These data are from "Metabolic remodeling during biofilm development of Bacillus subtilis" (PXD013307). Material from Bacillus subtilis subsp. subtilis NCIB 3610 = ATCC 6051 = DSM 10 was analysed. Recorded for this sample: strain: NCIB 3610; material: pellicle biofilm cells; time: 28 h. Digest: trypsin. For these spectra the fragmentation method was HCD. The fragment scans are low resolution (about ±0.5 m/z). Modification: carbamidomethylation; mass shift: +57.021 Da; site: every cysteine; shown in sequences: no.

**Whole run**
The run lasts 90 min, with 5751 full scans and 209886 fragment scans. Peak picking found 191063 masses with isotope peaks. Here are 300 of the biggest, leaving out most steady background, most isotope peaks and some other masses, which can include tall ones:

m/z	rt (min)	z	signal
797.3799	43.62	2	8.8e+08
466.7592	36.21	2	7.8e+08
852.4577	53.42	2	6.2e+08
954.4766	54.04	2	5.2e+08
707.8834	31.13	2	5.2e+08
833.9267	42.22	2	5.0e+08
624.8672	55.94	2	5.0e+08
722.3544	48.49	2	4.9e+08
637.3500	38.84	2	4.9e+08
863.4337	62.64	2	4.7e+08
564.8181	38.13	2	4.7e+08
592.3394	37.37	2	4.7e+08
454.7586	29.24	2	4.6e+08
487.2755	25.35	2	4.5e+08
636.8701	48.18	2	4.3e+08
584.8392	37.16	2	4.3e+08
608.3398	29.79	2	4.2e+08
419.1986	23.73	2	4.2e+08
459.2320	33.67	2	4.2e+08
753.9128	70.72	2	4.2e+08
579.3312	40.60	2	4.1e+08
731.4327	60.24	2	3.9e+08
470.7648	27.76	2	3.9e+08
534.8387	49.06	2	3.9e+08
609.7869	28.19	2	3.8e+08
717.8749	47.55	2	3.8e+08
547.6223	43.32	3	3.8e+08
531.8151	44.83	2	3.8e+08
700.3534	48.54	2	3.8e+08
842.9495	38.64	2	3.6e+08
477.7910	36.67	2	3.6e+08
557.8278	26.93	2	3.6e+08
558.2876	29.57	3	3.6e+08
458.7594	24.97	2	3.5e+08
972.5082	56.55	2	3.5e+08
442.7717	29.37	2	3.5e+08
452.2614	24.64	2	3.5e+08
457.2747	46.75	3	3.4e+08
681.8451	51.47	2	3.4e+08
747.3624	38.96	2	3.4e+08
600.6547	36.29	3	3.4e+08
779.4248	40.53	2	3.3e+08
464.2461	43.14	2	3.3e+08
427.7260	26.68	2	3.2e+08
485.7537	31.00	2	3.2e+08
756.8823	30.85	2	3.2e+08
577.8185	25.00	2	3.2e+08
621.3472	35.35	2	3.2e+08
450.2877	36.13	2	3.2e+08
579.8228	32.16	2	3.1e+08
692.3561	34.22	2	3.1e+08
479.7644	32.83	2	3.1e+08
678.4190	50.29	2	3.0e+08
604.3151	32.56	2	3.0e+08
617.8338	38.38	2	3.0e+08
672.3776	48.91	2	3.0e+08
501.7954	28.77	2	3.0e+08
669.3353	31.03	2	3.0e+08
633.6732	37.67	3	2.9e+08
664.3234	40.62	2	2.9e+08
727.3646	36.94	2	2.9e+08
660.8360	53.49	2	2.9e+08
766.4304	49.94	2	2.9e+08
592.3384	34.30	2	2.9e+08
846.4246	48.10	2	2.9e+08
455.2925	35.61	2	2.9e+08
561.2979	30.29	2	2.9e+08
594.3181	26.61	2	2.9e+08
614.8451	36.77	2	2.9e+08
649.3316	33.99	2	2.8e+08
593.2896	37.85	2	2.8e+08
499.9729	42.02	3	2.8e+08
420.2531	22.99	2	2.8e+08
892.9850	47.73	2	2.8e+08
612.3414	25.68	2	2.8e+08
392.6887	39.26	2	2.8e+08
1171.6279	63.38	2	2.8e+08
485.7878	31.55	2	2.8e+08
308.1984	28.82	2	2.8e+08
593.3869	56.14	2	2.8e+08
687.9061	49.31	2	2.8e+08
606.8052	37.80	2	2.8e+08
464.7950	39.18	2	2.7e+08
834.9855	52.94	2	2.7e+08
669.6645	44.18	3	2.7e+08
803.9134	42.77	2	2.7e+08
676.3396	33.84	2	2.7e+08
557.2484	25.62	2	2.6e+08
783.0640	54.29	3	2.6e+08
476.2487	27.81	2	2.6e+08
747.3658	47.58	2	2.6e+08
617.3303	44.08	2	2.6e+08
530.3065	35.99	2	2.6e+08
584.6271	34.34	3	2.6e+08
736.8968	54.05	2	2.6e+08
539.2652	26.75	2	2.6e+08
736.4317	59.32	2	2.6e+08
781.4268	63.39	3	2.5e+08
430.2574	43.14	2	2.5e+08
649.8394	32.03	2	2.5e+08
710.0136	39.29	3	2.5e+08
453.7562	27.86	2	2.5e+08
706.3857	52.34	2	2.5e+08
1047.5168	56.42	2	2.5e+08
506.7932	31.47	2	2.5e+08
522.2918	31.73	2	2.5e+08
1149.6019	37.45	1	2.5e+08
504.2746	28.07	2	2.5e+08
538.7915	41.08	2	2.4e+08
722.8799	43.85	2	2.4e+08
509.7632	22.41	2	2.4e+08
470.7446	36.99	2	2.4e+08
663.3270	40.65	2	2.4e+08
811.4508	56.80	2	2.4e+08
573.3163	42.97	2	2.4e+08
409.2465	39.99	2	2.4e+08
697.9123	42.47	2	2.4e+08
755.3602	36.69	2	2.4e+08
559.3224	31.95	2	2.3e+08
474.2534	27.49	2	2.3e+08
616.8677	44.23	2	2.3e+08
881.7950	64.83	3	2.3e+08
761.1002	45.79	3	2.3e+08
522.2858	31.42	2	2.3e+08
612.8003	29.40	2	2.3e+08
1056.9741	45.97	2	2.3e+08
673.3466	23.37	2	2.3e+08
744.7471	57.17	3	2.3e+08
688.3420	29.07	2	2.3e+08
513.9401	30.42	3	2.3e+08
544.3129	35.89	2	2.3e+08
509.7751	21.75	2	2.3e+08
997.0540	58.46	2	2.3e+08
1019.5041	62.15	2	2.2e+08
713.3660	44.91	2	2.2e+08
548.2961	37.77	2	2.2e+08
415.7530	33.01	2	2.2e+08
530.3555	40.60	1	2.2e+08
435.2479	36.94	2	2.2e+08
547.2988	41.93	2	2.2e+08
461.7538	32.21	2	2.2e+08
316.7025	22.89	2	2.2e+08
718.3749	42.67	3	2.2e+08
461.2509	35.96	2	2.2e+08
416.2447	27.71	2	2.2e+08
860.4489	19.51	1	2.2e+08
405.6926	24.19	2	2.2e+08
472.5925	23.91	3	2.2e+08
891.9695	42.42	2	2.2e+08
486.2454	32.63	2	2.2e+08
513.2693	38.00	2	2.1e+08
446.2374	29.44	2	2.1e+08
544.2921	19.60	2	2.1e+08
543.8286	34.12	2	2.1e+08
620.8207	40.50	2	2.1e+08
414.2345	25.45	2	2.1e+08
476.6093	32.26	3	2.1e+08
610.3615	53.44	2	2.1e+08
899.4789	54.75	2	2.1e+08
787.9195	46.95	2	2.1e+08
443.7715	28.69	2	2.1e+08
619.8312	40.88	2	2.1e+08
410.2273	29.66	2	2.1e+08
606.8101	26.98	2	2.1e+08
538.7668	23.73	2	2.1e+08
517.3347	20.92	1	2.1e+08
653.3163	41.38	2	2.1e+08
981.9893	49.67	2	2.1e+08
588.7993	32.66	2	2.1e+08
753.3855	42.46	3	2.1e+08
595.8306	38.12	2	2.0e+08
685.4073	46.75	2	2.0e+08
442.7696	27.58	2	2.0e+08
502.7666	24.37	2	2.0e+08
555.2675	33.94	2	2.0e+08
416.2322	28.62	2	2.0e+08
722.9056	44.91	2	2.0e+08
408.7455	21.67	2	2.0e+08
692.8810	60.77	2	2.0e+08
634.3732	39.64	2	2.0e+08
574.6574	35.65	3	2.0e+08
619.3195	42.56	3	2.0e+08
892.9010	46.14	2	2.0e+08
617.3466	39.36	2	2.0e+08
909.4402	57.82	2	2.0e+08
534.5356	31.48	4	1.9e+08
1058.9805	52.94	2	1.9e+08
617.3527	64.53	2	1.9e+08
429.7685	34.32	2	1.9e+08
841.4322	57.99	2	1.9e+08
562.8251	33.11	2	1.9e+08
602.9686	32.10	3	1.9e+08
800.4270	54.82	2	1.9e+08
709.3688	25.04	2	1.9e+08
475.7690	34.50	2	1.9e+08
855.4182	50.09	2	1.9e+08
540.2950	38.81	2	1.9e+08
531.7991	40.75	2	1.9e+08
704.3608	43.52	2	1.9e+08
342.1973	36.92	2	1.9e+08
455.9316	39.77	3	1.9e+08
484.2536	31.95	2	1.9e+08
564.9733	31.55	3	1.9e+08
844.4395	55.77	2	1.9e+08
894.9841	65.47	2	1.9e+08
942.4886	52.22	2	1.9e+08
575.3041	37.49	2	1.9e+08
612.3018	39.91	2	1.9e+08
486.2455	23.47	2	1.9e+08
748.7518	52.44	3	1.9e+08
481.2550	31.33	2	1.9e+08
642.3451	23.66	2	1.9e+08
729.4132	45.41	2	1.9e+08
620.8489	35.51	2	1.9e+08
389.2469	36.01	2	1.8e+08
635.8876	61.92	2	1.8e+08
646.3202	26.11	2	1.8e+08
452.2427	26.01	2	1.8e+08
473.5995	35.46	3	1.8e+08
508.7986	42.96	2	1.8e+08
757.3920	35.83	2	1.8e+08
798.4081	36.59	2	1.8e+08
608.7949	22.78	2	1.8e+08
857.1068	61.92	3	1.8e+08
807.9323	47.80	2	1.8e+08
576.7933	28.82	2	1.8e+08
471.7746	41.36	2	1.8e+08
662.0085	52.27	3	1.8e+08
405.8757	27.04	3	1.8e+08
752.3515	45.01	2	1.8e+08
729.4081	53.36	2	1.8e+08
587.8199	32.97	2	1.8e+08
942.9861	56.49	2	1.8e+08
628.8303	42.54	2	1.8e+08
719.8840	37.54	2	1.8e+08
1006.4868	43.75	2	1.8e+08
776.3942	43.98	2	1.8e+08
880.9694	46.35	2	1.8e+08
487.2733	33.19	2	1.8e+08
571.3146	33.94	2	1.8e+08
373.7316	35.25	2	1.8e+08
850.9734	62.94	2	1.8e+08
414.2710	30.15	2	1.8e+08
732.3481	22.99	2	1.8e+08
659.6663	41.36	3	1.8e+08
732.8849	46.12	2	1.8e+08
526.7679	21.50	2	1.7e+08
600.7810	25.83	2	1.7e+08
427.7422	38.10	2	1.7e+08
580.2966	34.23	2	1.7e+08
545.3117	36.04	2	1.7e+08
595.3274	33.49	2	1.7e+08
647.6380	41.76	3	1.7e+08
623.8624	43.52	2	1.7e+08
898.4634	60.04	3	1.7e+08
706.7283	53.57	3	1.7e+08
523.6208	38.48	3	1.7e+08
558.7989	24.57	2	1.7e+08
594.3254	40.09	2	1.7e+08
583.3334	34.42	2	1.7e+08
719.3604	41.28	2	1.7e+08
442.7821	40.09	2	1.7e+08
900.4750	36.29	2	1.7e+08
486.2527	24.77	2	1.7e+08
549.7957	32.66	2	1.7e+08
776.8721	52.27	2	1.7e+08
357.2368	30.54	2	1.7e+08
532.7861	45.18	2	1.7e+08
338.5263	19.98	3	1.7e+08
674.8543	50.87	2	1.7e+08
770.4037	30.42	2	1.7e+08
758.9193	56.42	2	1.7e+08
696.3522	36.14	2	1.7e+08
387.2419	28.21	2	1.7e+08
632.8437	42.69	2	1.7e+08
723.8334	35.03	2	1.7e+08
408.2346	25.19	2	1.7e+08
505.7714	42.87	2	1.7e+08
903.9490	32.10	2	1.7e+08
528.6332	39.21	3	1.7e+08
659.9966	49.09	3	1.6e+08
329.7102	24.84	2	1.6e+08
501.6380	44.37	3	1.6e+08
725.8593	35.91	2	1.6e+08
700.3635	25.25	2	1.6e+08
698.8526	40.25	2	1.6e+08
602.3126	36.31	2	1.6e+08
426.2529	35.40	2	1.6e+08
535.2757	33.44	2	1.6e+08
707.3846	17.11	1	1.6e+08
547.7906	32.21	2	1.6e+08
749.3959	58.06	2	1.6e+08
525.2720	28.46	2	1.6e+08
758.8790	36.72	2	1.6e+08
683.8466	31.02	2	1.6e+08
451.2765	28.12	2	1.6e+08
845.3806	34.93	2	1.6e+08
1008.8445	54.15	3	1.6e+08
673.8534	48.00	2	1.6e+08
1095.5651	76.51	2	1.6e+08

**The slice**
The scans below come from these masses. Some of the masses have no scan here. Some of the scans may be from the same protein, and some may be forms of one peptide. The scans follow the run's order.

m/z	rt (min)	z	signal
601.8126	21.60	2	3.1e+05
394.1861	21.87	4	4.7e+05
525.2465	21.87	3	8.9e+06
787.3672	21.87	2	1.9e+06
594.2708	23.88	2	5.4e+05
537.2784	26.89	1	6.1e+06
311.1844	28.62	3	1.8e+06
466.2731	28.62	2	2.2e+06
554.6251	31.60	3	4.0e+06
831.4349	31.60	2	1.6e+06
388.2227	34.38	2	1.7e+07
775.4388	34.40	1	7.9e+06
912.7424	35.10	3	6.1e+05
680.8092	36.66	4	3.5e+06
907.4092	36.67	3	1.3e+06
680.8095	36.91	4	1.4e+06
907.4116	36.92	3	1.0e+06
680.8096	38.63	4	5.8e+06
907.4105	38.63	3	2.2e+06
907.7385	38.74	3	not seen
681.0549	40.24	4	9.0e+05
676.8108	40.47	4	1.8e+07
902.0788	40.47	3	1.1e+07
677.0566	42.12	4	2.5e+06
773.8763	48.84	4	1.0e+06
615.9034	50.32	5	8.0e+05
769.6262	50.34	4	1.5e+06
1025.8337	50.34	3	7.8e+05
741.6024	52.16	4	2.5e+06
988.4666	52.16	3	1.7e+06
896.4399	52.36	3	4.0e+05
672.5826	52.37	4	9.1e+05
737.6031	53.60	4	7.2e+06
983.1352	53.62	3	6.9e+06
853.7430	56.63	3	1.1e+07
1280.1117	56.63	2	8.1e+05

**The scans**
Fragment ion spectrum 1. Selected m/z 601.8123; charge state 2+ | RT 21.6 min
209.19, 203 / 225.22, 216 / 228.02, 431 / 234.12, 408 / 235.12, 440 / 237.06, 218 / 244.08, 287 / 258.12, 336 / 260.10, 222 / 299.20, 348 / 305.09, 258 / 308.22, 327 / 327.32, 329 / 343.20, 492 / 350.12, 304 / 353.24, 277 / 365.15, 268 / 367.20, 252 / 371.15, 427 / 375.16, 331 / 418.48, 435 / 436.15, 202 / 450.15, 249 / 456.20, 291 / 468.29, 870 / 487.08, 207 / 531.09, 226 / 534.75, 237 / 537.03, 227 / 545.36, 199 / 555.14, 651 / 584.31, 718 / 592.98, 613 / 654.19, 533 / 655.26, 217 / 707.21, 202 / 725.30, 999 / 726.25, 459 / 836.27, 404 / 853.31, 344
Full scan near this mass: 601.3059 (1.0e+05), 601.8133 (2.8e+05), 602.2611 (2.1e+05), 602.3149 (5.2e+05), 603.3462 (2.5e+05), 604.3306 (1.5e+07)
Plausible peptides: none found

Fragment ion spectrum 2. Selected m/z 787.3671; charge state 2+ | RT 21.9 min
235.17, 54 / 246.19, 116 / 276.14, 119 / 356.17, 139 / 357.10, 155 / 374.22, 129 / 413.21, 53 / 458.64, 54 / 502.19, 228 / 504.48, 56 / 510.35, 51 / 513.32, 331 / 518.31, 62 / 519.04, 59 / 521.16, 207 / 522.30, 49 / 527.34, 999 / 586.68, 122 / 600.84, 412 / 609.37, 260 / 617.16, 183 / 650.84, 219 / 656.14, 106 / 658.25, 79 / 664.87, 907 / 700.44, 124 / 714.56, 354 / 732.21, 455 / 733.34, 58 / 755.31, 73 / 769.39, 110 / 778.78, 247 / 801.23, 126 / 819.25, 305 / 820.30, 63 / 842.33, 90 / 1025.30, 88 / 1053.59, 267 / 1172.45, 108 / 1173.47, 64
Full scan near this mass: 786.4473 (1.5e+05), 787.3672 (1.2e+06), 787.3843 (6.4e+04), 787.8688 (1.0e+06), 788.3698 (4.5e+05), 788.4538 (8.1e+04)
Plausible peptides:
* RETDDDSPHFQVK - 99%
From: Uncharacterized protein YukJ (yukJ, C0SPB1)
Peak annotations: 246.19 (y2), 356.17 (y3-H2O), 357.10 (y3-NH3), 374.22 (y3), 458.64 (b8++), 502.19 (b4), 521.16 (y4), 522.30 (y4 iso1), 527.34 (b9++), 600.84 (b10++), 617.16 (b5), 658.25 (y5), 664.87 (b11++), 700.44 (y12-H2O++), 714.56 (b12++), 732.21 (b6), 733.34 (b6 iso1), 755.31 (y6), 801.23 (b7-H2O), 819.25 (b7), 820.30 (b7 iso1), 842.33 (y7), 1172.45 (a10)

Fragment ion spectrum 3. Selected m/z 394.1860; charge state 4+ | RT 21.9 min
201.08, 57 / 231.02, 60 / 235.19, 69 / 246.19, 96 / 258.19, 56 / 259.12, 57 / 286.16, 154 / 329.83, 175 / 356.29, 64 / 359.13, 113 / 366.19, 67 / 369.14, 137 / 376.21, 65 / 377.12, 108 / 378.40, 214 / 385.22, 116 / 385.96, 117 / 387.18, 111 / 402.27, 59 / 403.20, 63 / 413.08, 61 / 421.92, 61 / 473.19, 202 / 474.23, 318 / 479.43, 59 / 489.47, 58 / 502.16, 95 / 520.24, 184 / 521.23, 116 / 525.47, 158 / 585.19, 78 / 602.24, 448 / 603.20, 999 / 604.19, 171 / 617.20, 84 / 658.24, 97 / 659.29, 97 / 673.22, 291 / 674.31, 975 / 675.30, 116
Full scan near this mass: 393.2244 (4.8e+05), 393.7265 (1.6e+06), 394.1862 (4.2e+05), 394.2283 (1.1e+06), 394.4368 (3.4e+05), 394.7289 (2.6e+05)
The same neutral mass as scan 2, at another charge and at about the same time. Recurring here: that scan's b4, b5, y2, y4 and y5.
Plausible peptides:
* RETDDDSPHFQVK - 99%
From: Uncharacterized protein YukJ (yukJ, C0SPB1)
Peak annotations: 246.19 (y2), 258.19 (a2), 286.16 (b2), 329.83 (y5++), 359.13 (a3), 369.14 (b3-H2O), 378.40 (y6++), 421.92 (y7++), 473.19 (y12+++), 474.23 (a4), 479.43 (y8++), 502.16 (b4), 521.23 (y4), 585.19 (y10-H2O++), 617.20 (b5), 658.24 (y5)

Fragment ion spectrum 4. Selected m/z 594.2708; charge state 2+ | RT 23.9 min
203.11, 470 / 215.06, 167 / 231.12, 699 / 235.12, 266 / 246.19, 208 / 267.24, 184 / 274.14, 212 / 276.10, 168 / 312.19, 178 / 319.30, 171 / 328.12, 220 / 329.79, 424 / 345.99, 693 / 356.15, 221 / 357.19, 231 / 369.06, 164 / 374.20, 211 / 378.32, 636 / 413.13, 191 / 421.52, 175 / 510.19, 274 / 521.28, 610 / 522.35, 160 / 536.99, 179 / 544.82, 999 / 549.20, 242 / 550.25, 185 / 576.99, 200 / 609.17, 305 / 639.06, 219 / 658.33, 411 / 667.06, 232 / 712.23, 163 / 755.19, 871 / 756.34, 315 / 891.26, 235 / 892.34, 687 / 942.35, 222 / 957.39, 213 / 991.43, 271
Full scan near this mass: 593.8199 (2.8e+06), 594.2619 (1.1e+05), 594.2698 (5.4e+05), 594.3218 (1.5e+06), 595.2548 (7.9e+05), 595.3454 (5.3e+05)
Against scan 3, this peptide measures about 386.19 Da lighter. Shared peaks include scan 3's y2, y4, y5, y5++ and y6++. Moved by the same mass: scan 3's b5 to 231.12 (b2 here).
Plausible peptides:
* DDDSPHFQVK - 99%
From: Uncharacterized protein YukJ (yukJ, C0SPB1)
Peak annotations: 203.11 (a2), 231.12 (b2), 246.19 (y2), 328.12 (b3-H2O), 329.79 (y5++), 345.99 (b3), 356.15 (y3-H2O), 357.19 (y3-NH3), 374.20 (y3), 378.32 (y6++), 521.28 (y4), 522.35 (y4 iso1), 536.99 (y9++), 658.33 (y5), 667.06 (b6), 755.19 (y6), 756.34 (y6 iso1), 942.35 (b8), 957.39 (y8)

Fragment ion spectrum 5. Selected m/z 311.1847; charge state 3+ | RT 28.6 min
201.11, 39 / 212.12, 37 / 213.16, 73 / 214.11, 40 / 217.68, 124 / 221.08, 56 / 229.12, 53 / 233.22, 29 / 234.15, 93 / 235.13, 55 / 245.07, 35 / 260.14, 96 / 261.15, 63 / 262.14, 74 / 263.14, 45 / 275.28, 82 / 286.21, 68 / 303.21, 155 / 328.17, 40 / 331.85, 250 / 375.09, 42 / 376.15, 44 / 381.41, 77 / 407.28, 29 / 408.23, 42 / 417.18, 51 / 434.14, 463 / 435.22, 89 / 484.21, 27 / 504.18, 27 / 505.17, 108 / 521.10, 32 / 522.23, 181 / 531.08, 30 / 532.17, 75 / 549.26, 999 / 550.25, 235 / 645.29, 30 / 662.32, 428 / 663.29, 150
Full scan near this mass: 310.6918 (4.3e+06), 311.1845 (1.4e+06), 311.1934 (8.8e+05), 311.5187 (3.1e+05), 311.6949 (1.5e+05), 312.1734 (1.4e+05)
Plausible peptides:
* GIVLDMKR - 99%
From: Uncharacterized protein YukJ (yukJ, C0SPB1)
Peak annotations: 217.68 (y3++), 275.28 (y4++), 303.21 (y2), 331.85 (y5++), 381.41 (y6++), 434.14 (y3), 435.22 (y3 iso1), 549.26 (y4), 550.25 (y4 iso1), 662.32 (y5), 663.29 (y5 iso1)

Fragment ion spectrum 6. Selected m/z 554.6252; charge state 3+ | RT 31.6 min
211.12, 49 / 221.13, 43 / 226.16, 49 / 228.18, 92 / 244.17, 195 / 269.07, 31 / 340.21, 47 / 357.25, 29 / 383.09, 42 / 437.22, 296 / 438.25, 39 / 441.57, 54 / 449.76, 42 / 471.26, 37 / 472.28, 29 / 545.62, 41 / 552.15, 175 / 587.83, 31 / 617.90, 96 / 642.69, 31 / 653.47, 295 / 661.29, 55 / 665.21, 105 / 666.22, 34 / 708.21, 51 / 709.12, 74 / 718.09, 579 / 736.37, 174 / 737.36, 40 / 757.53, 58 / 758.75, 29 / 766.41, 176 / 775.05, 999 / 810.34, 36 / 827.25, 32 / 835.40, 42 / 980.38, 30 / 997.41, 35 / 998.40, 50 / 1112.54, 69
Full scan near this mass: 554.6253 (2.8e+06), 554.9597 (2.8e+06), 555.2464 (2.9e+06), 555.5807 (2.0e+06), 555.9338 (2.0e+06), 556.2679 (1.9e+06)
Plausible peptides:
* INEANREVALDYVR - 99%
From: Uncharacterized protein YukJ (yukJ, C0SPB1)
Peak annotations: 211.12 (b2-NH3), 228.18 (b2), 357.25 (b3), 437.22 (y3), 438.25 (y3 iso1), 552.15 (y4), 617.90 (y10++), 653.47 (y11++), 665.21 (y5), 666.22 (y5 iso1), 718.09 (y12++), 736.37 (y6), 737.36 (y6 iso1), 775.05 (y13++), 810.34 (b7-NH3), 827.25 (b7), 835.40 (y7), 997.41 (b9)

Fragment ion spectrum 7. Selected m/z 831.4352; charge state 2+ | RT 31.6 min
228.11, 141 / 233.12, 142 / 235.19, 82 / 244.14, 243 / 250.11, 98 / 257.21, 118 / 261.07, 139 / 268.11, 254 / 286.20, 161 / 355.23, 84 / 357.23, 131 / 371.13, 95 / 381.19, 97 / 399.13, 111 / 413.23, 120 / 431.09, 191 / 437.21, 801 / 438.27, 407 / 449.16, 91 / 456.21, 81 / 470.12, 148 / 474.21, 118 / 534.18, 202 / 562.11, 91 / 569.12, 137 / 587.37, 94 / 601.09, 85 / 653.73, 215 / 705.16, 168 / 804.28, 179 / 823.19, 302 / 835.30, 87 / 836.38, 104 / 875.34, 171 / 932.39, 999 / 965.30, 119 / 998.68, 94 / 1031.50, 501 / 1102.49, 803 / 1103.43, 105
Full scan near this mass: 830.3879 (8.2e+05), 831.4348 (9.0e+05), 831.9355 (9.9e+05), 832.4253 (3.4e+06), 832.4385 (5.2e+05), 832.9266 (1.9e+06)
Plausible peptides:
* YPSVIAVGAVNSSNQR - 90%
Peak annotations: 233.12 (a2), 261.07 (b2), 399.13 (y3-H2O), 705.16 (y6), 804.28 (y7), 823.19 (precursor-NH3++), 875.34 (y8), 932.39 (y9), 1031.50 (y10), 1102.49 (y11), 1103.43 (y11 iso1)

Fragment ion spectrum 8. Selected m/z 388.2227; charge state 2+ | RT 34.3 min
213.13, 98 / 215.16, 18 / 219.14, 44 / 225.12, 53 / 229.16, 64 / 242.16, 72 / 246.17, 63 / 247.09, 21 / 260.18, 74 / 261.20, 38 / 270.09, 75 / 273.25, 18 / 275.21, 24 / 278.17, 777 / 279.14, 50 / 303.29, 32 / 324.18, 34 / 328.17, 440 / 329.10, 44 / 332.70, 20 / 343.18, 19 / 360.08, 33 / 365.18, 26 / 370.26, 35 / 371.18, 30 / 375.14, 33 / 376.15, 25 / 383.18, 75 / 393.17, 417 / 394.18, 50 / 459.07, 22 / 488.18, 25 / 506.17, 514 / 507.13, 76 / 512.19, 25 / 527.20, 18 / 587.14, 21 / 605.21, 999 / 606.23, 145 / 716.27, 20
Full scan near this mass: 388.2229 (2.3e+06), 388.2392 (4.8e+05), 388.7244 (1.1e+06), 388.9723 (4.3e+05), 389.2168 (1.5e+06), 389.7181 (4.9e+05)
Against scan 5, this peptide measures about 156.10 Da lighter. Moved by the same mass: that scan's y3 to 278.17 (y2 here), y4 to 393.17 (y3 here), y5 to 506.17 (y4 here).
Plausible peptides:
* GIVLDMK - 99%
From: Uncharacterized protein YukJ (yukJ, C0SPB1)
Peak annotations: 242.16 (a3), 270.09 (b3), 278.17 (y2), 365.18 (b4-H2O), 375.14 (y3-H2O), 383.18 (b4), 393.17 (y3), 394.18 (y3 iso1), 488.18 (y4-H2O), 506.17 (y4), 507.13 (y4 iso1), 605.21 (y5), 606.23 (y5 iso1)

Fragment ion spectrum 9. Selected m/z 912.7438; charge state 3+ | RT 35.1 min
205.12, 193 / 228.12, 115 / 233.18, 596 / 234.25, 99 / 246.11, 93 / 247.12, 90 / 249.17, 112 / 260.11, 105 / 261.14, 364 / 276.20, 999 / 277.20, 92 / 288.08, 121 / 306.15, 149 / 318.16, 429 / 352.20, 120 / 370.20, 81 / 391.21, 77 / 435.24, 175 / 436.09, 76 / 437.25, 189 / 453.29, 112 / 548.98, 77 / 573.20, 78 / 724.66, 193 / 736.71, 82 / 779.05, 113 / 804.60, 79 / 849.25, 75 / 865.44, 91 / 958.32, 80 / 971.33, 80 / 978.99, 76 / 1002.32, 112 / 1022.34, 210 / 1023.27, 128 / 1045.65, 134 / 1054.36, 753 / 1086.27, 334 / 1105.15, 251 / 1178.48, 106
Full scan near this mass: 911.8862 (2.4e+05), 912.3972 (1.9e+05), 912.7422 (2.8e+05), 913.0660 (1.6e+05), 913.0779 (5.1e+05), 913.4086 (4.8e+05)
Plausible peptides:
* IFGFTPTNGMHNIHM(+15.99)NQGNAM(+15.99)DTR - 65%
* IFGFTPTNGM(+15.99)HNIHMNQGNAM(+15.99)DTR - 20%
From: Uncharacterized protein YukJ (yukJ, C0SPB1)
Peak annotations, assuming the first: 233.18 (a2), 261.14 (b2), 276.20 (y2), 318.16 (b3), 391.21 (y3), 437.25 (a4), 724.66 (y19+++), 978.99 (b17++), 1022.34 (y9), 1023.27 (y9 iso1), 1086.27 (y19++)

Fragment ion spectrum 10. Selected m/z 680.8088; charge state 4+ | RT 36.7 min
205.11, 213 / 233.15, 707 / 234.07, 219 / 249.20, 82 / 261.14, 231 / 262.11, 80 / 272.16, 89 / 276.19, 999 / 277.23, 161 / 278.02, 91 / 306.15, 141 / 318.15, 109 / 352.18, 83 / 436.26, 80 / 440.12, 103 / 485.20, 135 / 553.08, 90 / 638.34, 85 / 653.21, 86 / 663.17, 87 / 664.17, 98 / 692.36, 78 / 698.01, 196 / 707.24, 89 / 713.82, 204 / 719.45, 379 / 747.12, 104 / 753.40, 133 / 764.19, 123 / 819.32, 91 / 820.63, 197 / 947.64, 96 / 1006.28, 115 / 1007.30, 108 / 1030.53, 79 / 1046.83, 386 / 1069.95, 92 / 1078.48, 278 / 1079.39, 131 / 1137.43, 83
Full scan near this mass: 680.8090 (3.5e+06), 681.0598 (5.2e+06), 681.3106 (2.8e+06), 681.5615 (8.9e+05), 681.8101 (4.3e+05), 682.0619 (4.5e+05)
Plausible peptides:
* IFGFTPTNGM(+15.99)HNIHMNQGNAMDTR - 65%
* IFGFTPTNGMHNIHM(+15.99)NQGNAMDTR - 25%
From: Uncharacterized protein YukJ (yukJ, C0SPB1)
Peak annotations, assuming the first: 233.15 (a2), 261.14 (b2), 276.19 (y2), 318.15 (b3), 653.21 (y17+++ or b17+++), 663.17 (b6), 707.24 (y6), 719.45 (y19+++), 764.19 (y7 or b7), 1006.28 (y9), 1137.43 (y10)

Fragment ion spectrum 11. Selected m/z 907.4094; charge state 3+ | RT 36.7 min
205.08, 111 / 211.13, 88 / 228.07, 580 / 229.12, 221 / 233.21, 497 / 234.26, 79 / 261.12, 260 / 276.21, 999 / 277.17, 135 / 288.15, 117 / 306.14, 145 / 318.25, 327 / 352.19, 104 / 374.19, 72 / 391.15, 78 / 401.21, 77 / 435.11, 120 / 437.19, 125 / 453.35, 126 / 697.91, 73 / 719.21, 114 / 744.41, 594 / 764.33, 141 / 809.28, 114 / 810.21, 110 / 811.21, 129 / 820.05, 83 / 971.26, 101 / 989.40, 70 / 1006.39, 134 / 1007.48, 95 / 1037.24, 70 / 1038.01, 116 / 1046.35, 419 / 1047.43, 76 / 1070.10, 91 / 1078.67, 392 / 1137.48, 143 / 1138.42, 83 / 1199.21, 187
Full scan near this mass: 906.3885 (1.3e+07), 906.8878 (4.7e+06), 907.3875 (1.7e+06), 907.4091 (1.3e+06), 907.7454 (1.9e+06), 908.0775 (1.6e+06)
Plausible peptides:
* IFGFTPTNGM(+15.99)HNIHMNQGNAMDTR - 85%
From: Uncharacterized protein YukJ (yukJ, C0SPB1)
Peak annotations: 233.21 (a2), 261.12 (b2), 276.21 (y2), 318.25 (b3), 374.19 (y3-NH3), 391.15 (y3), 719.21 (y19+++), 764.33 (y7), 820.05 (y14++), 989.40 (y9-NH3), 1006.39 (y9), 1137.48 (y10), 1138.42 (y10 iso1)

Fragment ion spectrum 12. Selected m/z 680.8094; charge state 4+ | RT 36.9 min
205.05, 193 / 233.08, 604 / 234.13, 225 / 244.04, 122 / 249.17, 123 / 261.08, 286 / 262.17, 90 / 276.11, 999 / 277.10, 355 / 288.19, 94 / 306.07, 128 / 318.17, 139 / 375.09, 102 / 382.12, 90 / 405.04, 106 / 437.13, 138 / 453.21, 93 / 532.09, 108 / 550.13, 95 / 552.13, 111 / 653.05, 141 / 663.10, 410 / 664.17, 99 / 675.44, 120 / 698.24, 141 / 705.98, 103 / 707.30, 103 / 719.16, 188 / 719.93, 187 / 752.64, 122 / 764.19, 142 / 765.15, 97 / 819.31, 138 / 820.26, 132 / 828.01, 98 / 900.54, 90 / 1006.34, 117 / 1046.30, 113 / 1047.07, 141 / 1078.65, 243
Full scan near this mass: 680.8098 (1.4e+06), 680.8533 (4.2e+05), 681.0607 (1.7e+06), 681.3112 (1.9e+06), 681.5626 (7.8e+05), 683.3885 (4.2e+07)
The same neutral mass as scan 11, at another charge and at about the same time. A modification may sit on another residue here, which would move the fragments between the two sites. The peaks in common include scan 11's b2, b3, y2, y9 and y19+++.
Plausible peptides:
* IFGFTPTNGMHNIHM(+15.99)NQGNAMDTR - 55%
* IFGFTPTNGM(+15.99)HNIHMNQGNAMDTR - 30%
From: Uncharacterized protein YukJ (yukJ, C0SPB1)
Peak annotations, assuming the first: 233.08 (a2), 261.08 (b2), 276.11 (y2), 318.17 (b3), 437.13 (a4), 653.05 (y17+++ or b17+++), 663.10 (b6), 664.17 (b6 iso1), 707.30 (y6), 719.16 (y19+++), 764.19 (y7 or b7), 828.01 (y14++), 1006.34 (y9)

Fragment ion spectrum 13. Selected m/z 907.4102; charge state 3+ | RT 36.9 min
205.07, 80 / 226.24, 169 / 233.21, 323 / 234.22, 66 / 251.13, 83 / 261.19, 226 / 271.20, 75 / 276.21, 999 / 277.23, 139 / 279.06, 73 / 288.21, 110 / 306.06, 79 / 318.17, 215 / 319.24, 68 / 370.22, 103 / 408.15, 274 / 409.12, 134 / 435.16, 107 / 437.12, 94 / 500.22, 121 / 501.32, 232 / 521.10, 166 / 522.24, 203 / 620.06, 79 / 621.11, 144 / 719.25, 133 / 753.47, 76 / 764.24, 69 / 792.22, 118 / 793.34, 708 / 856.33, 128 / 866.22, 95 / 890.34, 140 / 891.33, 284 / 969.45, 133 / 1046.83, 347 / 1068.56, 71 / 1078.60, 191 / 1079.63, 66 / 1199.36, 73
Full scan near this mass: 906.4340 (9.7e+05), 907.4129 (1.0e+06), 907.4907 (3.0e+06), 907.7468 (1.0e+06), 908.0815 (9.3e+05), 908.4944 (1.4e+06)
Plausible peptides:
* IFGFTPTNGMHNIHM(+15.99)NQGNAMDTR - 35%
* IFGFTPTNGM(+15.99)HNIHMNQGNAMDTR - 25%
From: Uncharacterized protein YukJ (yukJ, C0SPB1), if the peptide is right
Peak annotations, assuming the first: 233.21 (a2), 261.19 (b2), 276.21 (y2), 318.17 (b3), 522.24 (y4), 719.25 (y19+++)

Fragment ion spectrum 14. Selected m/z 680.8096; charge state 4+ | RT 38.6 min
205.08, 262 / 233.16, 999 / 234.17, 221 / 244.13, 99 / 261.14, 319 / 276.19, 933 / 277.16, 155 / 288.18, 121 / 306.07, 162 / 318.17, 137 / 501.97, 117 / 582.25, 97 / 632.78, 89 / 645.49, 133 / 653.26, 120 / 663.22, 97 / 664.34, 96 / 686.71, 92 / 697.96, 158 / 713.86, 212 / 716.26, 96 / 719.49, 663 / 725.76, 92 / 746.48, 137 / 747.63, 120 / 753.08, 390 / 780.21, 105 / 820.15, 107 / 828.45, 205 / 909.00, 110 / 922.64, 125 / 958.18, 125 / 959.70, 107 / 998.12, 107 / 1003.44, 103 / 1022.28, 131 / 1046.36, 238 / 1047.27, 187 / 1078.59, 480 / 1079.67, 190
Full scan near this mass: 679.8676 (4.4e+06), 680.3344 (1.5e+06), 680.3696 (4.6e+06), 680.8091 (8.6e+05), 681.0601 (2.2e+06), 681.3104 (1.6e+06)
Same neutral mass as scan 11, at another charge, but 2 min later. A modification may sit on another residue here, which would move the fragments between the two sites. The peaks in common include scan 11's b2, b3 and y2.
Plausible peptides:
* IFGFTPTNGMHNIHMNQGNAM(+15.99)DTR - 75%
* IFGFTPTNGMHNIHM(+15.99)NQGNAMDTR - 10%
From: Uncharacterized protein YukJ (yukJ, C0SPB1)
Peak annotations, assuming the first: 233.16 (a2), 261.14 (b2), 276.19 (y2), 318.17 (b3), 653.26 (y17+++), 663.22 (b6), 686.71 (y18+++), 716.26 (b13++), 753.08 (y20+++), 780.21 (y7), 1022.28 (y9)

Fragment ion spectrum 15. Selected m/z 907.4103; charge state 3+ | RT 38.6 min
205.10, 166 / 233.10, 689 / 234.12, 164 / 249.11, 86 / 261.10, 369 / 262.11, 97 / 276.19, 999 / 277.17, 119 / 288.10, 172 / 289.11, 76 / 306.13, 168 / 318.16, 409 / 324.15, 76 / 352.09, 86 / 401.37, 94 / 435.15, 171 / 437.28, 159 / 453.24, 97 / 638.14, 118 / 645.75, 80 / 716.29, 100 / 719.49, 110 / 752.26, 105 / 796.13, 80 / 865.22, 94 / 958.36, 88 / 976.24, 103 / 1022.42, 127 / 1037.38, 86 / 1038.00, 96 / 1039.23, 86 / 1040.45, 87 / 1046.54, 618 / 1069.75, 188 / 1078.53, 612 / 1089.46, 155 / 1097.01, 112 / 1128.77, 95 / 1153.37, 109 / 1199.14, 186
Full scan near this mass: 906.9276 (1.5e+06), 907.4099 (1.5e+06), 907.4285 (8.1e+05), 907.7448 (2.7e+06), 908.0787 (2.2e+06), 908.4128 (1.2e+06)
The same precursor as scan 11, but 2 min later. A modification may sit on another residue here, which would move the fragments between the two sites. Shared peaks include scan 11's b2, b3 and y2.
Plausible peptides:
* IFGFTPTNGMHNIHMNQGNAM(+15.99)DTR - 80%
* IFGFTPTNGMHNIHM(+15.99)NQGNAMDTR - 5%
From: Uncharacterized protein YukJ (yukJ, C0SPB1)
Peak annotations, assuming the first: 233.10 (a2), 261.10 (b2), 276.19 (y2), 318.16 (b3), 437.28 (a4), 645.75 (y11++), 716.29 (b13++), 1022.42 (y9), 1128.77 (y20++), 1153.37 (y10)

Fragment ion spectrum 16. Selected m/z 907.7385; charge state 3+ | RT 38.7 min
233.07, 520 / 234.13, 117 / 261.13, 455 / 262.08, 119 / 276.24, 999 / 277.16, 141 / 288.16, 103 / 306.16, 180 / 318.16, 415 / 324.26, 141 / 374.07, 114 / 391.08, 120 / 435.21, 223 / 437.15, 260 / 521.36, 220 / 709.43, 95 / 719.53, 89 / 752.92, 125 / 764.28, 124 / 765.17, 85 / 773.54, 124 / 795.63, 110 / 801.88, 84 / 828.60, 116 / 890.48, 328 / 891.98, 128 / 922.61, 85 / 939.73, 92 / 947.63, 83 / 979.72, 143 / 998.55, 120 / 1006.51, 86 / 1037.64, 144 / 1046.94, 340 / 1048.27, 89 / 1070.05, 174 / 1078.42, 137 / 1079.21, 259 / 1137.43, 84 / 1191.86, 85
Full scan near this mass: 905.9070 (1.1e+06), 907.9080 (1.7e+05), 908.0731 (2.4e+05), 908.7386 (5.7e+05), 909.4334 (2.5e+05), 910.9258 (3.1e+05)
Plausible peptides:
* IFGFTPTNGM(+15.99)HN(+0.98)IHMNQGNAMDTR - 35%
* IFGFTPTNGMHN(+0.98)IHM(+15.99)NQGNAMDTR - 30%
* IFGFTPTNGMHNIHM(+15.99)N(+0.98)QGNAMDTR - 10%
* IFGFTPTN(+0.98)GMHNIHM(+15.99)NQGNAMDTR - 10%
From: Uncharacterized protein YukJ (yukJ, C0SPB1)
Peak annotations, assuming the first: 233.07 (a2), 261.13 (b2), 276.24 (y2), 318.16 (b3), 391.08 (y3), 719.53 (y19+++), 764.28 (y7 or b7), 922.61 (y16++), 979.72 (b17++ or y17++), 1006.51 (y9), 1078.42 (y19++), 1137.43 (y10)

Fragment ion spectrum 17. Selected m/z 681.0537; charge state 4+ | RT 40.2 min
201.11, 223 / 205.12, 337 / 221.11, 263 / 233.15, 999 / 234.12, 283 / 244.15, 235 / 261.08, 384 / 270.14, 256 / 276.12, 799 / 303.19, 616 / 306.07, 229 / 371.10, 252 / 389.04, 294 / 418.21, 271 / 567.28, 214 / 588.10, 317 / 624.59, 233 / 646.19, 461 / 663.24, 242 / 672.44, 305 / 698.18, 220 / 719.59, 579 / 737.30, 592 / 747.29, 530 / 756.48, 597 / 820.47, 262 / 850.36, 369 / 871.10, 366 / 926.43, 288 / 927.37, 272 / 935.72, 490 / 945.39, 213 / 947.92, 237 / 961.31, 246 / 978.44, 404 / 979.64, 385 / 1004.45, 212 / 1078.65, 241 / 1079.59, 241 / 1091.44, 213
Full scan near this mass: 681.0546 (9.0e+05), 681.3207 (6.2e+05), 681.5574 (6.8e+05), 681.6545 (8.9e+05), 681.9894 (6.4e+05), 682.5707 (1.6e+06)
Plausible peptides: unassigned

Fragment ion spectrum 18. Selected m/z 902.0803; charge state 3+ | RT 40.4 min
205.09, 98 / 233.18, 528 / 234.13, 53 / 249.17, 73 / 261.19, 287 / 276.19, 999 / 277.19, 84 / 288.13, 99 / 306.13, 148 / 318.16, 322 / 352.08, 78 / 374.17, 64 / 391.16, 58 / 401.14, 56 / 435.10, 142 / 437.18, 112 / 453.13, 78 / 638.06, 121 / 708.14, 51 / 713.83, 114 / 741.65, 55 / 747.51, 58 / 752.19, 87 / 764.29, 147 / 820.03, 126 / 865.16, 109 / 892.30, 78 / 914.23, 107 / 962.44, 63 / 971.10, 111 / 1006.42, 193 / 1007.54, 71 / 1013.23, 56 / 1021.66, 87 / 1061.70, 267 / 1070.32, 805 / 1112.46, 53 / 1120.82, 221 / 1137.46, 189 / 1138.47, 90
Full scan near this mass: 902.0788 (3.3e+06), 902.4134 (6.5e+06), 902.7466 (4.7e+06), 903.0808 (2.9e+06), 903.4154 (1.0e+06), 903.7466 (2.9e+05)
Against scan 11, the neutral mass is about 15.99 Da lighter. The peaks in common include that scan's b2, b3, y2, y3, y7, y9, y10 and y14++. Moved by the same mass, divided by the ion's charge: scan 11's y19+++ to 713.83.
Plausible peptides:
* IFGFTPTNGMHNIHMNQGNAMDTR - 99%
From: Uncharacterized protein YukJ (yukJ, C0SPB1)
Peak annotations: 233.18 (a2), 261.19 (b2), 276.19 (y2), 318.16 (b3), 374.17 (y3-NH3), 391.16 (y3), 437.18 (a4), 638.06 (y11++), 713.83 (y19+++), 764.29 (y7), 820.03 (y14++), 892.30 (y8), 914.23 (y16++), 971.10 (b17++ or y17++), 1006.42 (y9), 1007.54 (y9 iso1), 1021.66 (y18++), 1070.32 (y19++), 1120.82 (y20++), 1137.46 (y10), 1138.47 (y10 iso1)

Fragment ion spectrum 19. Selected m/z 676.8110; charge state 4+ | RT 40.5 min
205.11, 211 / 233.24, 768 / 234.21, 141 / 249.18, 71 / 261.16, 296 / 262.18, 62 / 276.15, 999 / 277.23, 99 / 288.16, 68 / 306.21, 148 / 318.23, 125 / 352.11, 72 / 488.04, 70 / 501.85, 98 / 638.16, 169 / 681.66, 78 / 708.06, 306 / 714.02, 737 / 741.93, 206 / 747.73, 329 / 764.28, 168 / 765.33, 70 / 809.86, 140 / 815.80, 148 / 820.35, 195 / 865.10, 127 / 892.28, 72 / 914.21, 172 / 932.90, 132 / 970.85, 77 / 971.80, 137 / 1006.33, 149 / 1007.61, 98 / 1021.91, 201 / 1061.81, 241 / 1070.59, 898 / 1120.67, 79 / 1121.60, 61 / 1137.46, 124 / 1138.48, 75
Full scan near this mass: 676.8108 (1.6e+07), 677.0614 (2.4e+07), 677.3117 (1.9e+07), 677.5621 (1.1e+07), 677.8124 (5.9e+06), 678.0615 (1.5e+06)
Same neutral mass as scan 18, at another charge and at about the same time. The peaks in common include that scan's y8, y9, y10, y14++, y16++, y18++, y19+++ and y20++.
Plausible peptides:
* IFGFTPTNGMHNIHMNQGNAMDTR - 99%
From: Uncharacterized protein YukJ (yukJ, C0SPB1)
Peak annotations: 233.24 (a2), 261.16 (b2), 276.15 (y2), 318.23 (b3), 681.66 (y18+++), 714.02 (y19+++), 747.73 (y20+++), 764.28 (y7), 765.33 (y7 iso1), 820.35 (y14++), 892.28 (y8), 914.21 (y16++), 1006.33 (y9), 1021.91 (y18++), 1120.67 (y20++), 1137.46 (y10), 1138.48 (y10 iso1)

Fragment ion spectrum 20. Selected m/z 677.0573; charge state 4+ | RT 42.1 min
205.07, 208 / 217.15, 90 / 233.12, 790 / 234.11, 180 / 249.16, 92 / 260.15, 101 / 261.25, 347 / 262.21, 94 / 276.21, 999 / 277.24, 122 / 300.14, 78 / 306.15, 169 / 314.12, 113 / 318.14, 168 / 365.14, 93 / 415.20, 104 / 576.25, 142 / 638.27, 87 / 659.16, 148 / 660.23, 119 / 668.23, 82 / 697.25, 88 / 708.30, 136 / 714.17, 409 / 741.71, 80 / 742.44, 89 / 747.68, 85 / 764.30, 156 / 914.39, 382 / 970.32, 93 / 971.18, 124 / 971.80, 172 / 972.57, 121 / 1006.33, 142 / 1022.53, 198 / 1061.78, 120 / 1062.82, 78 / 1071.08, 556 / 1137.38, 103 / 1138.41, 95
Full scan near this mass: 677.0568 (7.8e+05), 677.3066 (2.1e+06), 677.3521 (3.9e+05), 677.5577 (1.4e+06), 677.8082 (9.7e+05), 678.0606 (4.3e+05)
Plausible peptides:
* IFGFTPTNGMHNIHMN(+0.98)QGNAMDTR - 25%
* IFGFTPTNGMHNIHMNQ(+0.98)GNAMDTR - 15%
* IFGFTPTN(+0.98)GMHNIHMNQGNAMDTR - 10%
* IFGFTPTNGMHNIHMNQGN(+0.98)AMDTR - 10%
From: Uncharacterized protein YukJ (yukJ, C0SPB1), if the peptide is right
Peak annotations, assuming the first: 233.12 (a2), 261.25 (b2), 276.21 (y2), 300.14 (b3-H2O), 318.14 (b3), 576.25 (y5-NH3), 638.27 (y11++), 659.16 (b12++), 714.17 (y19+++), 741.71 (y20-H2O+++), 747.68 (y20+++), 764.30 (y7 or b7), 914.39 (y16++), 971.18 (y17++ or b17++)

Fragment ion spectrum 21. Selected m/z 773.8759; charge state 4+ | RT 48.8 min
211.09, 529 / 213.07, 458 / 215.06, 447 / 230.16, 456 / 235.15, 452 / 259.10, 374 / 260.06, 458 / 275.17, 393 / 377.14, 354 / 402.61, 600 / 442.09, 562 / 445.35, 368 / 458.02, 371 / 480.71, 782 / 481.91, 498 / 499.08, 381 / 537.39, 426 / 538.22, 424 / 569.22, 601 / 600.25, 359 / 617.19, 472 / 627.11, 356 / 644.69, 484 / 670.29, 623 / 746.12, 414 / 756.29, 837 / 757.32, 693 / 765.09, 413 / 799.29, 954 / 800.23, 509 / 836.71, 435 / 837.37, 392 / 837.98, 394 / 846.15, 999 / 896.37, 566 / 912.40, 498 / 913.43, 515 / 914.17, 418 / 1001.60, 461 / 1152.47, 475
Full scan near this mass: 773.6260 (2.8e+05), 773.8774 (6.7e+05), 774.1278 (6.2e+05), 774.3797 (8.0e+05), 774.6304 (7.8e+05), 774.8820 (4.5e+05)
Plausible peptides:
* EM(+15.99)KPLPHEITGPDNDLNDFIETYMKK via the M+1 peak - 60%
* EMKPLPHEITGPDNDLNDFIETYM(+15.99)KK via the M+1 peak - 15%
* EM(+15.99)KPLPHEITGPDN(+0.98)DLNDFIETYMKK - 5%
From: Uncharacterized protein YukJ (yukJ, C0SPB1), if the peptide is right
Peak annotations, assuming the first: 275.17 (y2), 377.14 (a3), 569.22 (y4), 670.29 (y5), 799.29 (y6), 800.23 (y6 iso1), 846.15 (b15++), 896.37 (b23+++ or y23+++), 912.40 (y7)

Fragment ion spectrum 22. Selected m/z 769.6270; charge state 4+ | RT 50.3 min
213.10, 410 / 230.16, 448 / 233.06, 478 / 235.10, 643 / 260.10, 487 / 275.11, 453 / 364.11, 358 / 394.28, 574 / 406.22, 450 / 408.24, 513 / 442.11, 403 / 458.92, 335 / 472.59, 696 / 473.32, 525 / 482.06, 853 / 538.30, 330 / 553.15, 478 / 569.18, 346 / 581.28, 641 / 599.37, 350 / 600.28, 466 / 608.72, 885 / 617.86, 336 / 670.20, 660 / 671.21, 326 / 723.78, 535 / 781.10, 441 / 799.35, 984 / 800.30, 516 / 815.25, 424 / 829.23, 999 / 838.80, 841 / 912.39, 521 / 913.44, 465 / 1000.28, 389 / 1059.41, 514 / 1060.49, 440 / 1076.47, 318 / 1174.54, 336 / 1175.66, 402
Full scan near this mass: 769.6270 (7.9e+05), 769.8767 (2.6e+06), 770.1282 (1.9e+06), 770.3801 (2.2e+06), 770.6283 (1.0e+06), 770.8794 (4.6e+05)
Plausible peptides:
* EMKPLPHEITGPDNDLNDFIETYMKK - 90%
From: Uncharacterized protein YukJ (yukJ, C0SPB1)
Peak annotations: 233.06 (a2), 275.11 (y2), 406.22 (y3), 538.30 (b9++), 569.18 (y4), 581.28 (b5-H2O), 599.37 (b5), 670.20 (y5), 671.21 (y5 iso1), 723.78 (b13++), 799.35 (y6), 800.30 (y6 iso1), 912.39 (y7), 1059.41 (y8), 1060.49 (y8 iso1), 1174.54 (y9)

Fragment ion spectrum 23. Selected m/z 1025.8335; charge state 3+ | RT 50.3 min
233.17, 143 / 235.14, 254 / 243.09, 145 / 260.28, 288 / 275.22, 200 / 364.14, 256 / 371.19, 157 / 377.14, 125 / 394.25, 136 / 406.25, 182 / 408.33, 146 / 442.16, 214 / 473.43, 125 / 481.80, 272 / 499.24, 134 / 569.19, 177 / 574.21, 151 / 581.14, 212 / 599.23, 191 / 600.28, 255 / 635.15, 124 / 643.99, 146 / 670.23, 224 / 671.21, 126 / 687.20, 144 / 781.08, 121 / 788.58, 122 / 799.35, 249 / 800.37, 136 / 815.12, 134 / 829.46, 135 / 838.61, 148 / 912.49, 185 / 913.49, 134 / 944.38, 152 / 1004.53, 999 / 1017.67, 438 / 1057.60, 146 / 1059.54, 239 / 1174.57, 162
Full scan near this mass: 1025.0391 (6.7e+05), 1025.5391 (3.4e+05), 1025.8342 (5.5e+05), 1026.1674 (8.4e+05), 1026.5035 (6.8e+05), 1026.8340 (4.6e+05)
Same neutral mass as scan 22, in a different charge state and at about the same time. Recurring here: that scan's y2, y3, y4, y5, y6, y7, y8 and y9.
Plausible peptides:
* EMKPLPHEITGPDNDLNDFIETYMKK - 90%
From: Uncharacterized protein YukJ (yukJ, C0SPB1)
Peak annotations: 233.17 (a2), 243.09 (b2-H2O), 275.22 (y2), 371.19 (b3-H2O), 406.25 (y3), 481.80 (b8++), 569.19 (y4), 599.23 (b5), 670.23 (y5), 671.21 (y5 iso1), 799.35 (y6), 800.37 (y6 iso1), 912.49 (y7), 913.49 (y7 iso1), 944.38 (b8-H2O), 1057.60 (y18++ or b9-H2O), 1059.54 (y8), 1174.57 (y9)

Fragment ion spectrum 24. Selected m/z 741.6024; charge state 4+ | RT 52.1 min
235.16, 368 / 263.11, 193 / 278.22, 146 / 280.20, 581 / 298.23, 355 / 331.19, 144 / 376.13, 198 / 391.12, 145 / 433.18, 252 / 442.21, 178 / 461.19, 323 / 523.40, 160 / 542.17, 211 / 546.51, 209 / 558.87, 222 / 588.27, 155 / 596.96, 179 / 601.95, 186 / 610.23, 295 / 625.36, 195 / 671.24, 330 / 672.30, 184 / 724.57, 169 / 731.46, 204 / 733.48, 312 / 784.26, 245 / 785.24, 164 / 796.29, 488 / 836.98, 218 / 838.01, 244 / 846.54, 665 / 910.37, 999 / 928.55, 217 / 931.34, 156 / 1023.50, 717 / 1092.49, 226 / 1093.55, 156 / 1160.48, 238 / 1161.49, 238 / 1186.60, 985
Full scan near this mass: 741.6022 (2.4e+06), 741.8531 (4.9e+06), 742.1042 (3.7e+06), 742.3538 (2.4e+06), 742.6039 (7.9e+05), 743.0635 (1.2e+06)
Plausible peptides:
* EM(+15.99)KPLPHEITGPDNDLNDFIETYMK - 90%
From: Uncharacterized protein YukJ (yukJ, C0SPB1)
Peak annotations: 278.22 (y2), 542.17 (y4), 546.51 (b9++), 596.96 (b10++), 601.95 (b16+++), 625.36 (b11++), 671.24 (y5), 672.30 (y5 iso1), 731.46 (b13++), 784.26 (y6), 836.98 (b15-H2O++), 931.34 (y7), 1160.48 (y9)

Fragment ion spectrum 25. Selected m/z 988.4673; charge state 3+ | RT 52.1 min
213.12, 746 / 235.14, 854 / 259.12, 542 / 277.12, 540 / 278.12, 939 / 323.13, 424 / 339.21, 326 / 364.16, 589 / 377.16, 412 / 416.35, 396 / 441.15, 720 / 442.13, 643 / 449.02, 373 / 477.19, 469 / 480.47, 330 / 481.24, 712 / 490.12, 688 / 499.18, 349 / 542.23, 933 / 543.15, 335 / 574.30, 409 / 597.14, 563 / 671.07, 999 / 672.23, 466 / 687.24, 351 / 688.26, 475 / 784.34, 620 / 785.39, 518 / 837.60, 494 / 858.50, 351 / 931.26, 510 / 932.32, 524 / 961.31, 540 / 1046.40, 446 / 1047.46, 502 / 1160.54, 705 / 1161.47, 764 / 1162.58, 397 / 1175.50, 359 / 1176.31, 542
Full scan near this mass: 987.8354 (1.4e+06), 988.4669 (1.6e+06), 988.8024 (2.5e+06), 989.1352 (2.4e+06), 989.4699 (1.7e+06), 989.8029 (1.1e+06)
The same neutral mass as scan 24, in a different charge state and at about the same time. Shared peaks include that scan's y2, y4, y6 and y9.
Plausible peptides:
* EM(+15.99)KPLPHEITGPDNDLNDFIETYMK - 99%
From: Uncharacterized protein YukJ (yukJ, C0SPB1)
Peak annotations: 277.12 (b2), 278.12 (y2), 377.16 (a3), 441.15 (y3), 542.23 (y4), 543.15 (y4 iso1), 784.34 (y6), 1046.40 (y8), 1160.54 (y9), 1175.50 (y20++ or b10-NH3)

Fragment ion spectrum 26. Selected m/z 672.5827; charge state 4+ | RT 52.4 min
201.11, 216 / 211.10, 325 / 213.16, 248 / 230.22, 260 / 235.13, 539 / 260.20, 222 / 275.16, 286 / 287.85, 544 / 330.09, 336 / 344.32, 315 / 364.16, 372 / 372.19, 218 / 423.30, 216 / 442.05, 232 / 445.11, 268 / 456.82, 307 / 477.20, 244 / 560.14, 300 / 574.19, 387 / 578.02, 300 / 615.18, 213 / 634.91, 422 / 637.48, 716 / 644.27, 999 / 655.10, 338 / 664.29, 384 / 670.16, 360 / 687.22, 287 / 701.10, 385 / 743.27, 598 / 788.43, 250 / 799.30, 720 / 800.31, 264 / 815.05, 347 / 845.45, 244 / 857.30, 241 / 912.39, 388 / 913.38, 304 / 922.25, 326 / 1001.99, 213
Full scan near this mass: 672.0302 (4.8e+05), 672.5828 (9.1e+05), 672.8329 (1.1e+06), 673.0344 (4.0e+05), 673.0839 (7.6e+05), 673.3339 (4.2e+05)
Against scan 23, the neutral mass is about 388.18 Da lighter. Shared peaks include that scan's y2, y5, y6 and y7. Shifted by that mass, divided by the ion's charge: that scan's b5 to 211.10 (b2 here), b8++ to 287.85 (b5++ here).
Plausible peptides:
* PLPHEITGPDNDLNDFIETYMKK - 99%
From: Uncharacterized protein YukJ (yukJ, C0SPB1)
Peak annotations: 211.10 (b2), 275.16 (y2), 287.85 (b5++), 344.32 (b6++), 423.30 (b8++), 445.11 (b4), 456.82 (y7++), 574.19 (b5), 615.18 (y15+++), 644.27 (b12++), 670.16 (y5), 687.22 (b6), 701.10 (y11++), 788.43 (b7), 799.30 (y6), 800.31 (y6 iso1), 815.05 (b15++), 845.45 (b8), 912.39 (y7), 922.25 (y15++)

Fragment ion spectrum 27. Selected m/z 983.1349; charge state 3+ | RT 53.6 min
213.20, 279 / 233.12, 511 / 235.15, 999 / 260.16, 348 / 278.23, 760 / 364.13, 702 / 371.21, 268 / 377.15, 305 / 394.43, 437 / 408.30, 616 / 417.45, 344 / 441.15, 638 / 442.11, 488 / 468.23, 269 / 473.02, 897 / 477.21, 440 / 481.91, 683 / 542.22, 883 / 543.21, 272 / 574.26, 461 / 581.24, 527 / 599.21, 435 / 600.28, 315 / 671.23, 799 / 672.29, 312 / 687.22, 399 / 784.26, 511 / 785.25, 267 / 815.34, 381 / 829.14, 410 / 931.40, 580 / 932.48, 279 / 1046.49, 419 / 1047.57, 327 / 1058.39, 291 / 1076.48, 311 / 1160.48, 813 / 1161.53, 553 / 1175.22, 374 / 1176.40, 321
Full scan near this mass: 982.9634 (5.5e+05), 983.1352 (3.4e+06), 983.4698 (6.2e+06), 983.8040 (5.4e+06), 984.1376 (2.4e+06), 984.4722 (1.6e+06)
Against scan 25, the neutral mass is about 16.00 Da lighter. The peaks in common include scan 25's y2, y3, y4, y6, y8 and y9.
Plausible peptides:
* EMKPLPHEITGPDNDLNDFIETYMK - 99%
From: Uncharacterized protein YukJ (yukJ, C0SPB1)
Peak annotations: 233.12 (a2), 278.23 (y2), 371.21 (b3-H2O), 417.45 (b7++), 441.15 (y3), 468.23 (b4-H2O), 481.91 (b8++), 542.22 (y4), 543.21 (y4 iso1), 581.24 (b5-H2O or y9++), 599.21 (b5), 671.23 (y5), 672.29 (y5 iso1), 784.26 (y6), 785.25 (y6 iso1), 931.40 (y7), 932.48 (y7 iso1), 1046.49 (y8), 1047.57 (y8 iso1), 1058.39 (y18++ or b9-NH3), 1160.48 (y9), 1161.53 (y9 iso1), 1175.22 (y20++)

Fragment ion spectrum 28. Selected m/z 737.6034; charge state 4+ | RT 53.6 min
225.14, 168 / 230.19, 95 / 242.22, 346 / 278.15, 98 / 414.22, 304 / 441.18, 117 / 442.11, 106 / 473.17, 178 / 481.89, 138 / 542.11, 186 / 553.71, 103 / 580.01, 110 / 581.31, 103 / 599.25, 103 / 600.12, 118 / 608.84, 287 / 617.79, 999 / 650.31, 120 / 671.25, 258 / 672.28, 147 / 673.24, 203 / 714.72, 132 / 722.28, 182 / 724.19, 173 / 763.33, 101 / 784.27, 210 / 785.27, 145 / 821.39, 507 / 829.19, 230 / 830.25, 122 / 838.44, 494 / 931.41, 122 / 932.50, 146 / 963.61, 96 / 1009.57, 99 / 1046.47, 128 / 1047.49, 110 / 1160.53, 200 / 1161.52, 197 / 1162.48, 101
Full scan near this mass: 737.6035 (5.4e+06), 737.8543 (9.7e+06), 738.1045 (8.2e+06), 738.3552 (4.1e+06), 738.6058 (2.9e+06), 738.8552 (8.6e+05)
Same neutral mass as scan 27, in a different charge state and at about the same time. Recurring here: scan 27's y2, y3, y4, y5, y6, y7, y8 and y9.
Plausible peptides:
* EMKPLPHEITGPDNDLNDFIETYMK - 99%
From: Uncharacterized protein YukJ (yukJ, C0SPB1)
Peak annotations: 278.15 (y2), 441.18 (y3), 481.89 (b8++), 542.11 (y4), 581.31 (b5-H2O), 599.25 (b5), 617.79 (b11++), 671.25 (y5), 672.28 (y5 iso1), 673.24 (b18+++), 722.28 (b19+++), 784.27 (y6), 821.39 (y21+++), 931.41 (y7), 1046.47 (y8), 1160.53 (y9)

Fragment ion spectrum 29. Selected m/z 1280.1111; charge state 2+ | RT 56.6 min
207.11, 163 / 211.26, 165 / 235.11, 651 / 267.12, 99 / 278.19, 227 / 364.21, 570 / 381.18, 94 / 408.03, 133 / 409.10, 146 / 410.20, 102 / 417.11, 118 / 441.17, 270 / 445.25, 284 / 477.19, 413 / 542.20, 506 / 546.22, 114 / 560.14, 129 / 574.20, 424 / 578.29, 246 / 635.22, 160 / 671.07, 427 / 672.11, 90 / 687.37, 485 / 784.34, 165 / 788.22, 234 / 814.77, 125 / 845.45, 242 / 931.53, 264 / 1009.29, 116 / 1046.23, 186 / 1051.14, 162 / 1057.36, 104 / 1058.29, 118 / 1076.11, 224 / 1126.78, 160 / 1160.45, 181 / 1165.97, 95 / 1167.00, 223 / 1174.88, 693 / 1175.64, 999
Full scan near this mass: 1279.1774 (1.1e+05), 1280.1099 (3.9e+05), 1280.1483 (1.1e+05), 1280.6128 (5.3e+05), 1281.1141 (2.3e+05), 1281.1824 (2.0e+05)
Compared with scan 26, this peptide measures about 128.09 Da lighter. The peaks in common include that scan's b4, b5, b6 and b8. Shifted by that mass: that scan's y5 to 542.20 (y4 here), y6 to 671.07 (y5 here), y7 to 784.34 (y6 here).
Plausible peptides:
* PLPHEITGPDNDLNDFIETYMK - 99%
From: Uncharacterized protein YukJ (yukJ, C0SPB1)
Peak annotations: 278.19 (y2), 441.17 (y3), 445.25 (b4), 542.20 (y4), 546.22 (a5), 574.20 (b5), 671.07 (y5), 672.11 (y5 iso1), 687.37 (b6), 784.34 (y6), 845.45 (b8), 931.53 (y7), 1057.36 (b10), 1160.45 (y9), 1165.97 (y20-H2O++), 1174.88 (y20++)

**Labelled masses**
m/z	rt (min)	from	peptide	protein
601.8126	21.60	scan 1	no label	-
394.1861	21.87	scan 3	RETDDDSPHFQVK	yukJ
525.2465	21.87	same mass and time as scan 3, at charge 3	RETDDDSPHFQVK	yukJ
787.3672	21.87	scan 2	RETDDDSPHFQVK	yukJ
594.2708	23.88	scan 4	DDDSPHFQVK	yukJ
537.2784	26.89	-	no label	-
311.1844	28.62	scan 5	GIVLDMKR	yukJ
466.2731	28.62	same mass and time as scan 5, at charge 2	GIVLDMKR	yukJ
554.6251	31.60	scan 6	INEANREVALDYVR	yukJ
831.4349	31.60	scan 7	YPSVIAVGAVNSSNQR	-
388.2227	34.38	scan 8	GIVLDMK	yukJ
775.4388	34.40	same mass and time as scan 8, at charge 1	GIVLDMK	yukJ
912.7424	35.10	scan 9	IFGFTPTNGMHNIHM(+15.99)NQGNAM(+15.99)DTR (site uncertain)	yukJ
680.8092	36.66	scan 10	IFGFTPTNGM(+15.99)HNIHMNQGNAMDTR (site uncertain)	yukJ
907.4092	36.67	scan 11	IFGFTPTNGM(+15.99)HNIHMNQGNAMDTR	yukJ
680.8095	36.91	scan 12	IFGFTPTNGMHNIHM(+15.99)NQGNAMDTR (site uncertain)	yukJ
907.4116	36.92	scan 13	IFGFTPTNGMHNIHM(+15.99)NQGNAMDTR (only a guess)	yukJ, if the peptide is right
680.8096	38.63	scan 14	IFGFTPTNGMHNIHMNQGNAM(+15.99)DTR (site uncertain)	yukJ
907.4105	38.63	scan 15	IFGFTPTNGMHNIHMNQGNAM(+15.99)DTR (site uncertain)	yukJ
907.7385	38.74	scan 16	IFGFTPTNGM(+15.99)HN(+0.98)IHMNQGNAMDTR (site uncertain)	yukJ
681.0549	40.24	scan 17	no label	-
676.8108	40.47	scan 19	IFGFTPTNGMHNIHMNQGNAMDTR	yukJ
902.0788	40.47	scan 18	IFGFTPTNGMHNIHMNQGNAMDTR	yukJ
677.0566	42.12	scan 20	IFGFTPTNGMHNIHMN(+0.98)QGNAMDTR (only a guess)	yukJ, if the peptide is right
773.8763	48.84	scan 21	EM(+15.99)KPLPHEITGPDNDLNDFIETYMKK via the M+1 peak (uncertain)	yukJ, if the peptide is right
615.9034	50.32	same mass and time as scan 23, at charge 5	EMKPLPHEITGPDNDLNDFIETYMKK	yukJ
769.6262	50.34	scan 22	EMKPLPHEITGPDNDLNDFIETYMKK	yukJ
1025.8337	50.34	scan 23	EMKPLPHEITGPDNDLNDFIETYMKK	yukJ
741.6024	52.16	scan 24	EM(+15.99)KPLPHEITGPDNDLNDFIETYMK	yukJ
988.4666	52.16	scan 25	EM(+15.99)KPLPHEITGPDNDLNDFIETYMK	yukJ
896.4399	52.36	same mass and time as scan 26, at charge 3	PLPHEITGPDNDLNDFIETYMKK	yukJ
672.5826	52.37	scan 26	PLPHEITGPDNDLNDFIETYMKK	yukJ
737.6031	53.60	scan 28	EMKPLPHEITGPDNDLNDFIETYMK	yukJ
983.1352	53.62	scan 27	EMKPLPHEITGPDNDLNDFIETYMK	yukJ
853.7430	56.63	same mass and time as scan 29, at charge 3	PLPHEITGPDNDLNDFIETYMK	yukJ
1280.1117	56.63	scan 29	PLPHEITGPDNDLNDFIETYMK	yukJ

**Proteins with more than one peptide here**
- Scans 2, 3, 4, 5, 6, 8, 9, 10, 11, 12, 14, 15, 16, 18, 19, 22, 23, 24, 25, 26, 27, 28 and 29: 10 peptides of Uncharacterized protein YukJ (yukJ, C0SPB1). These scans cover residues 11-30, 80-93, 101-126 and 150-173 of its 225 residues. Scans 13, 20 and 21 may belong here too.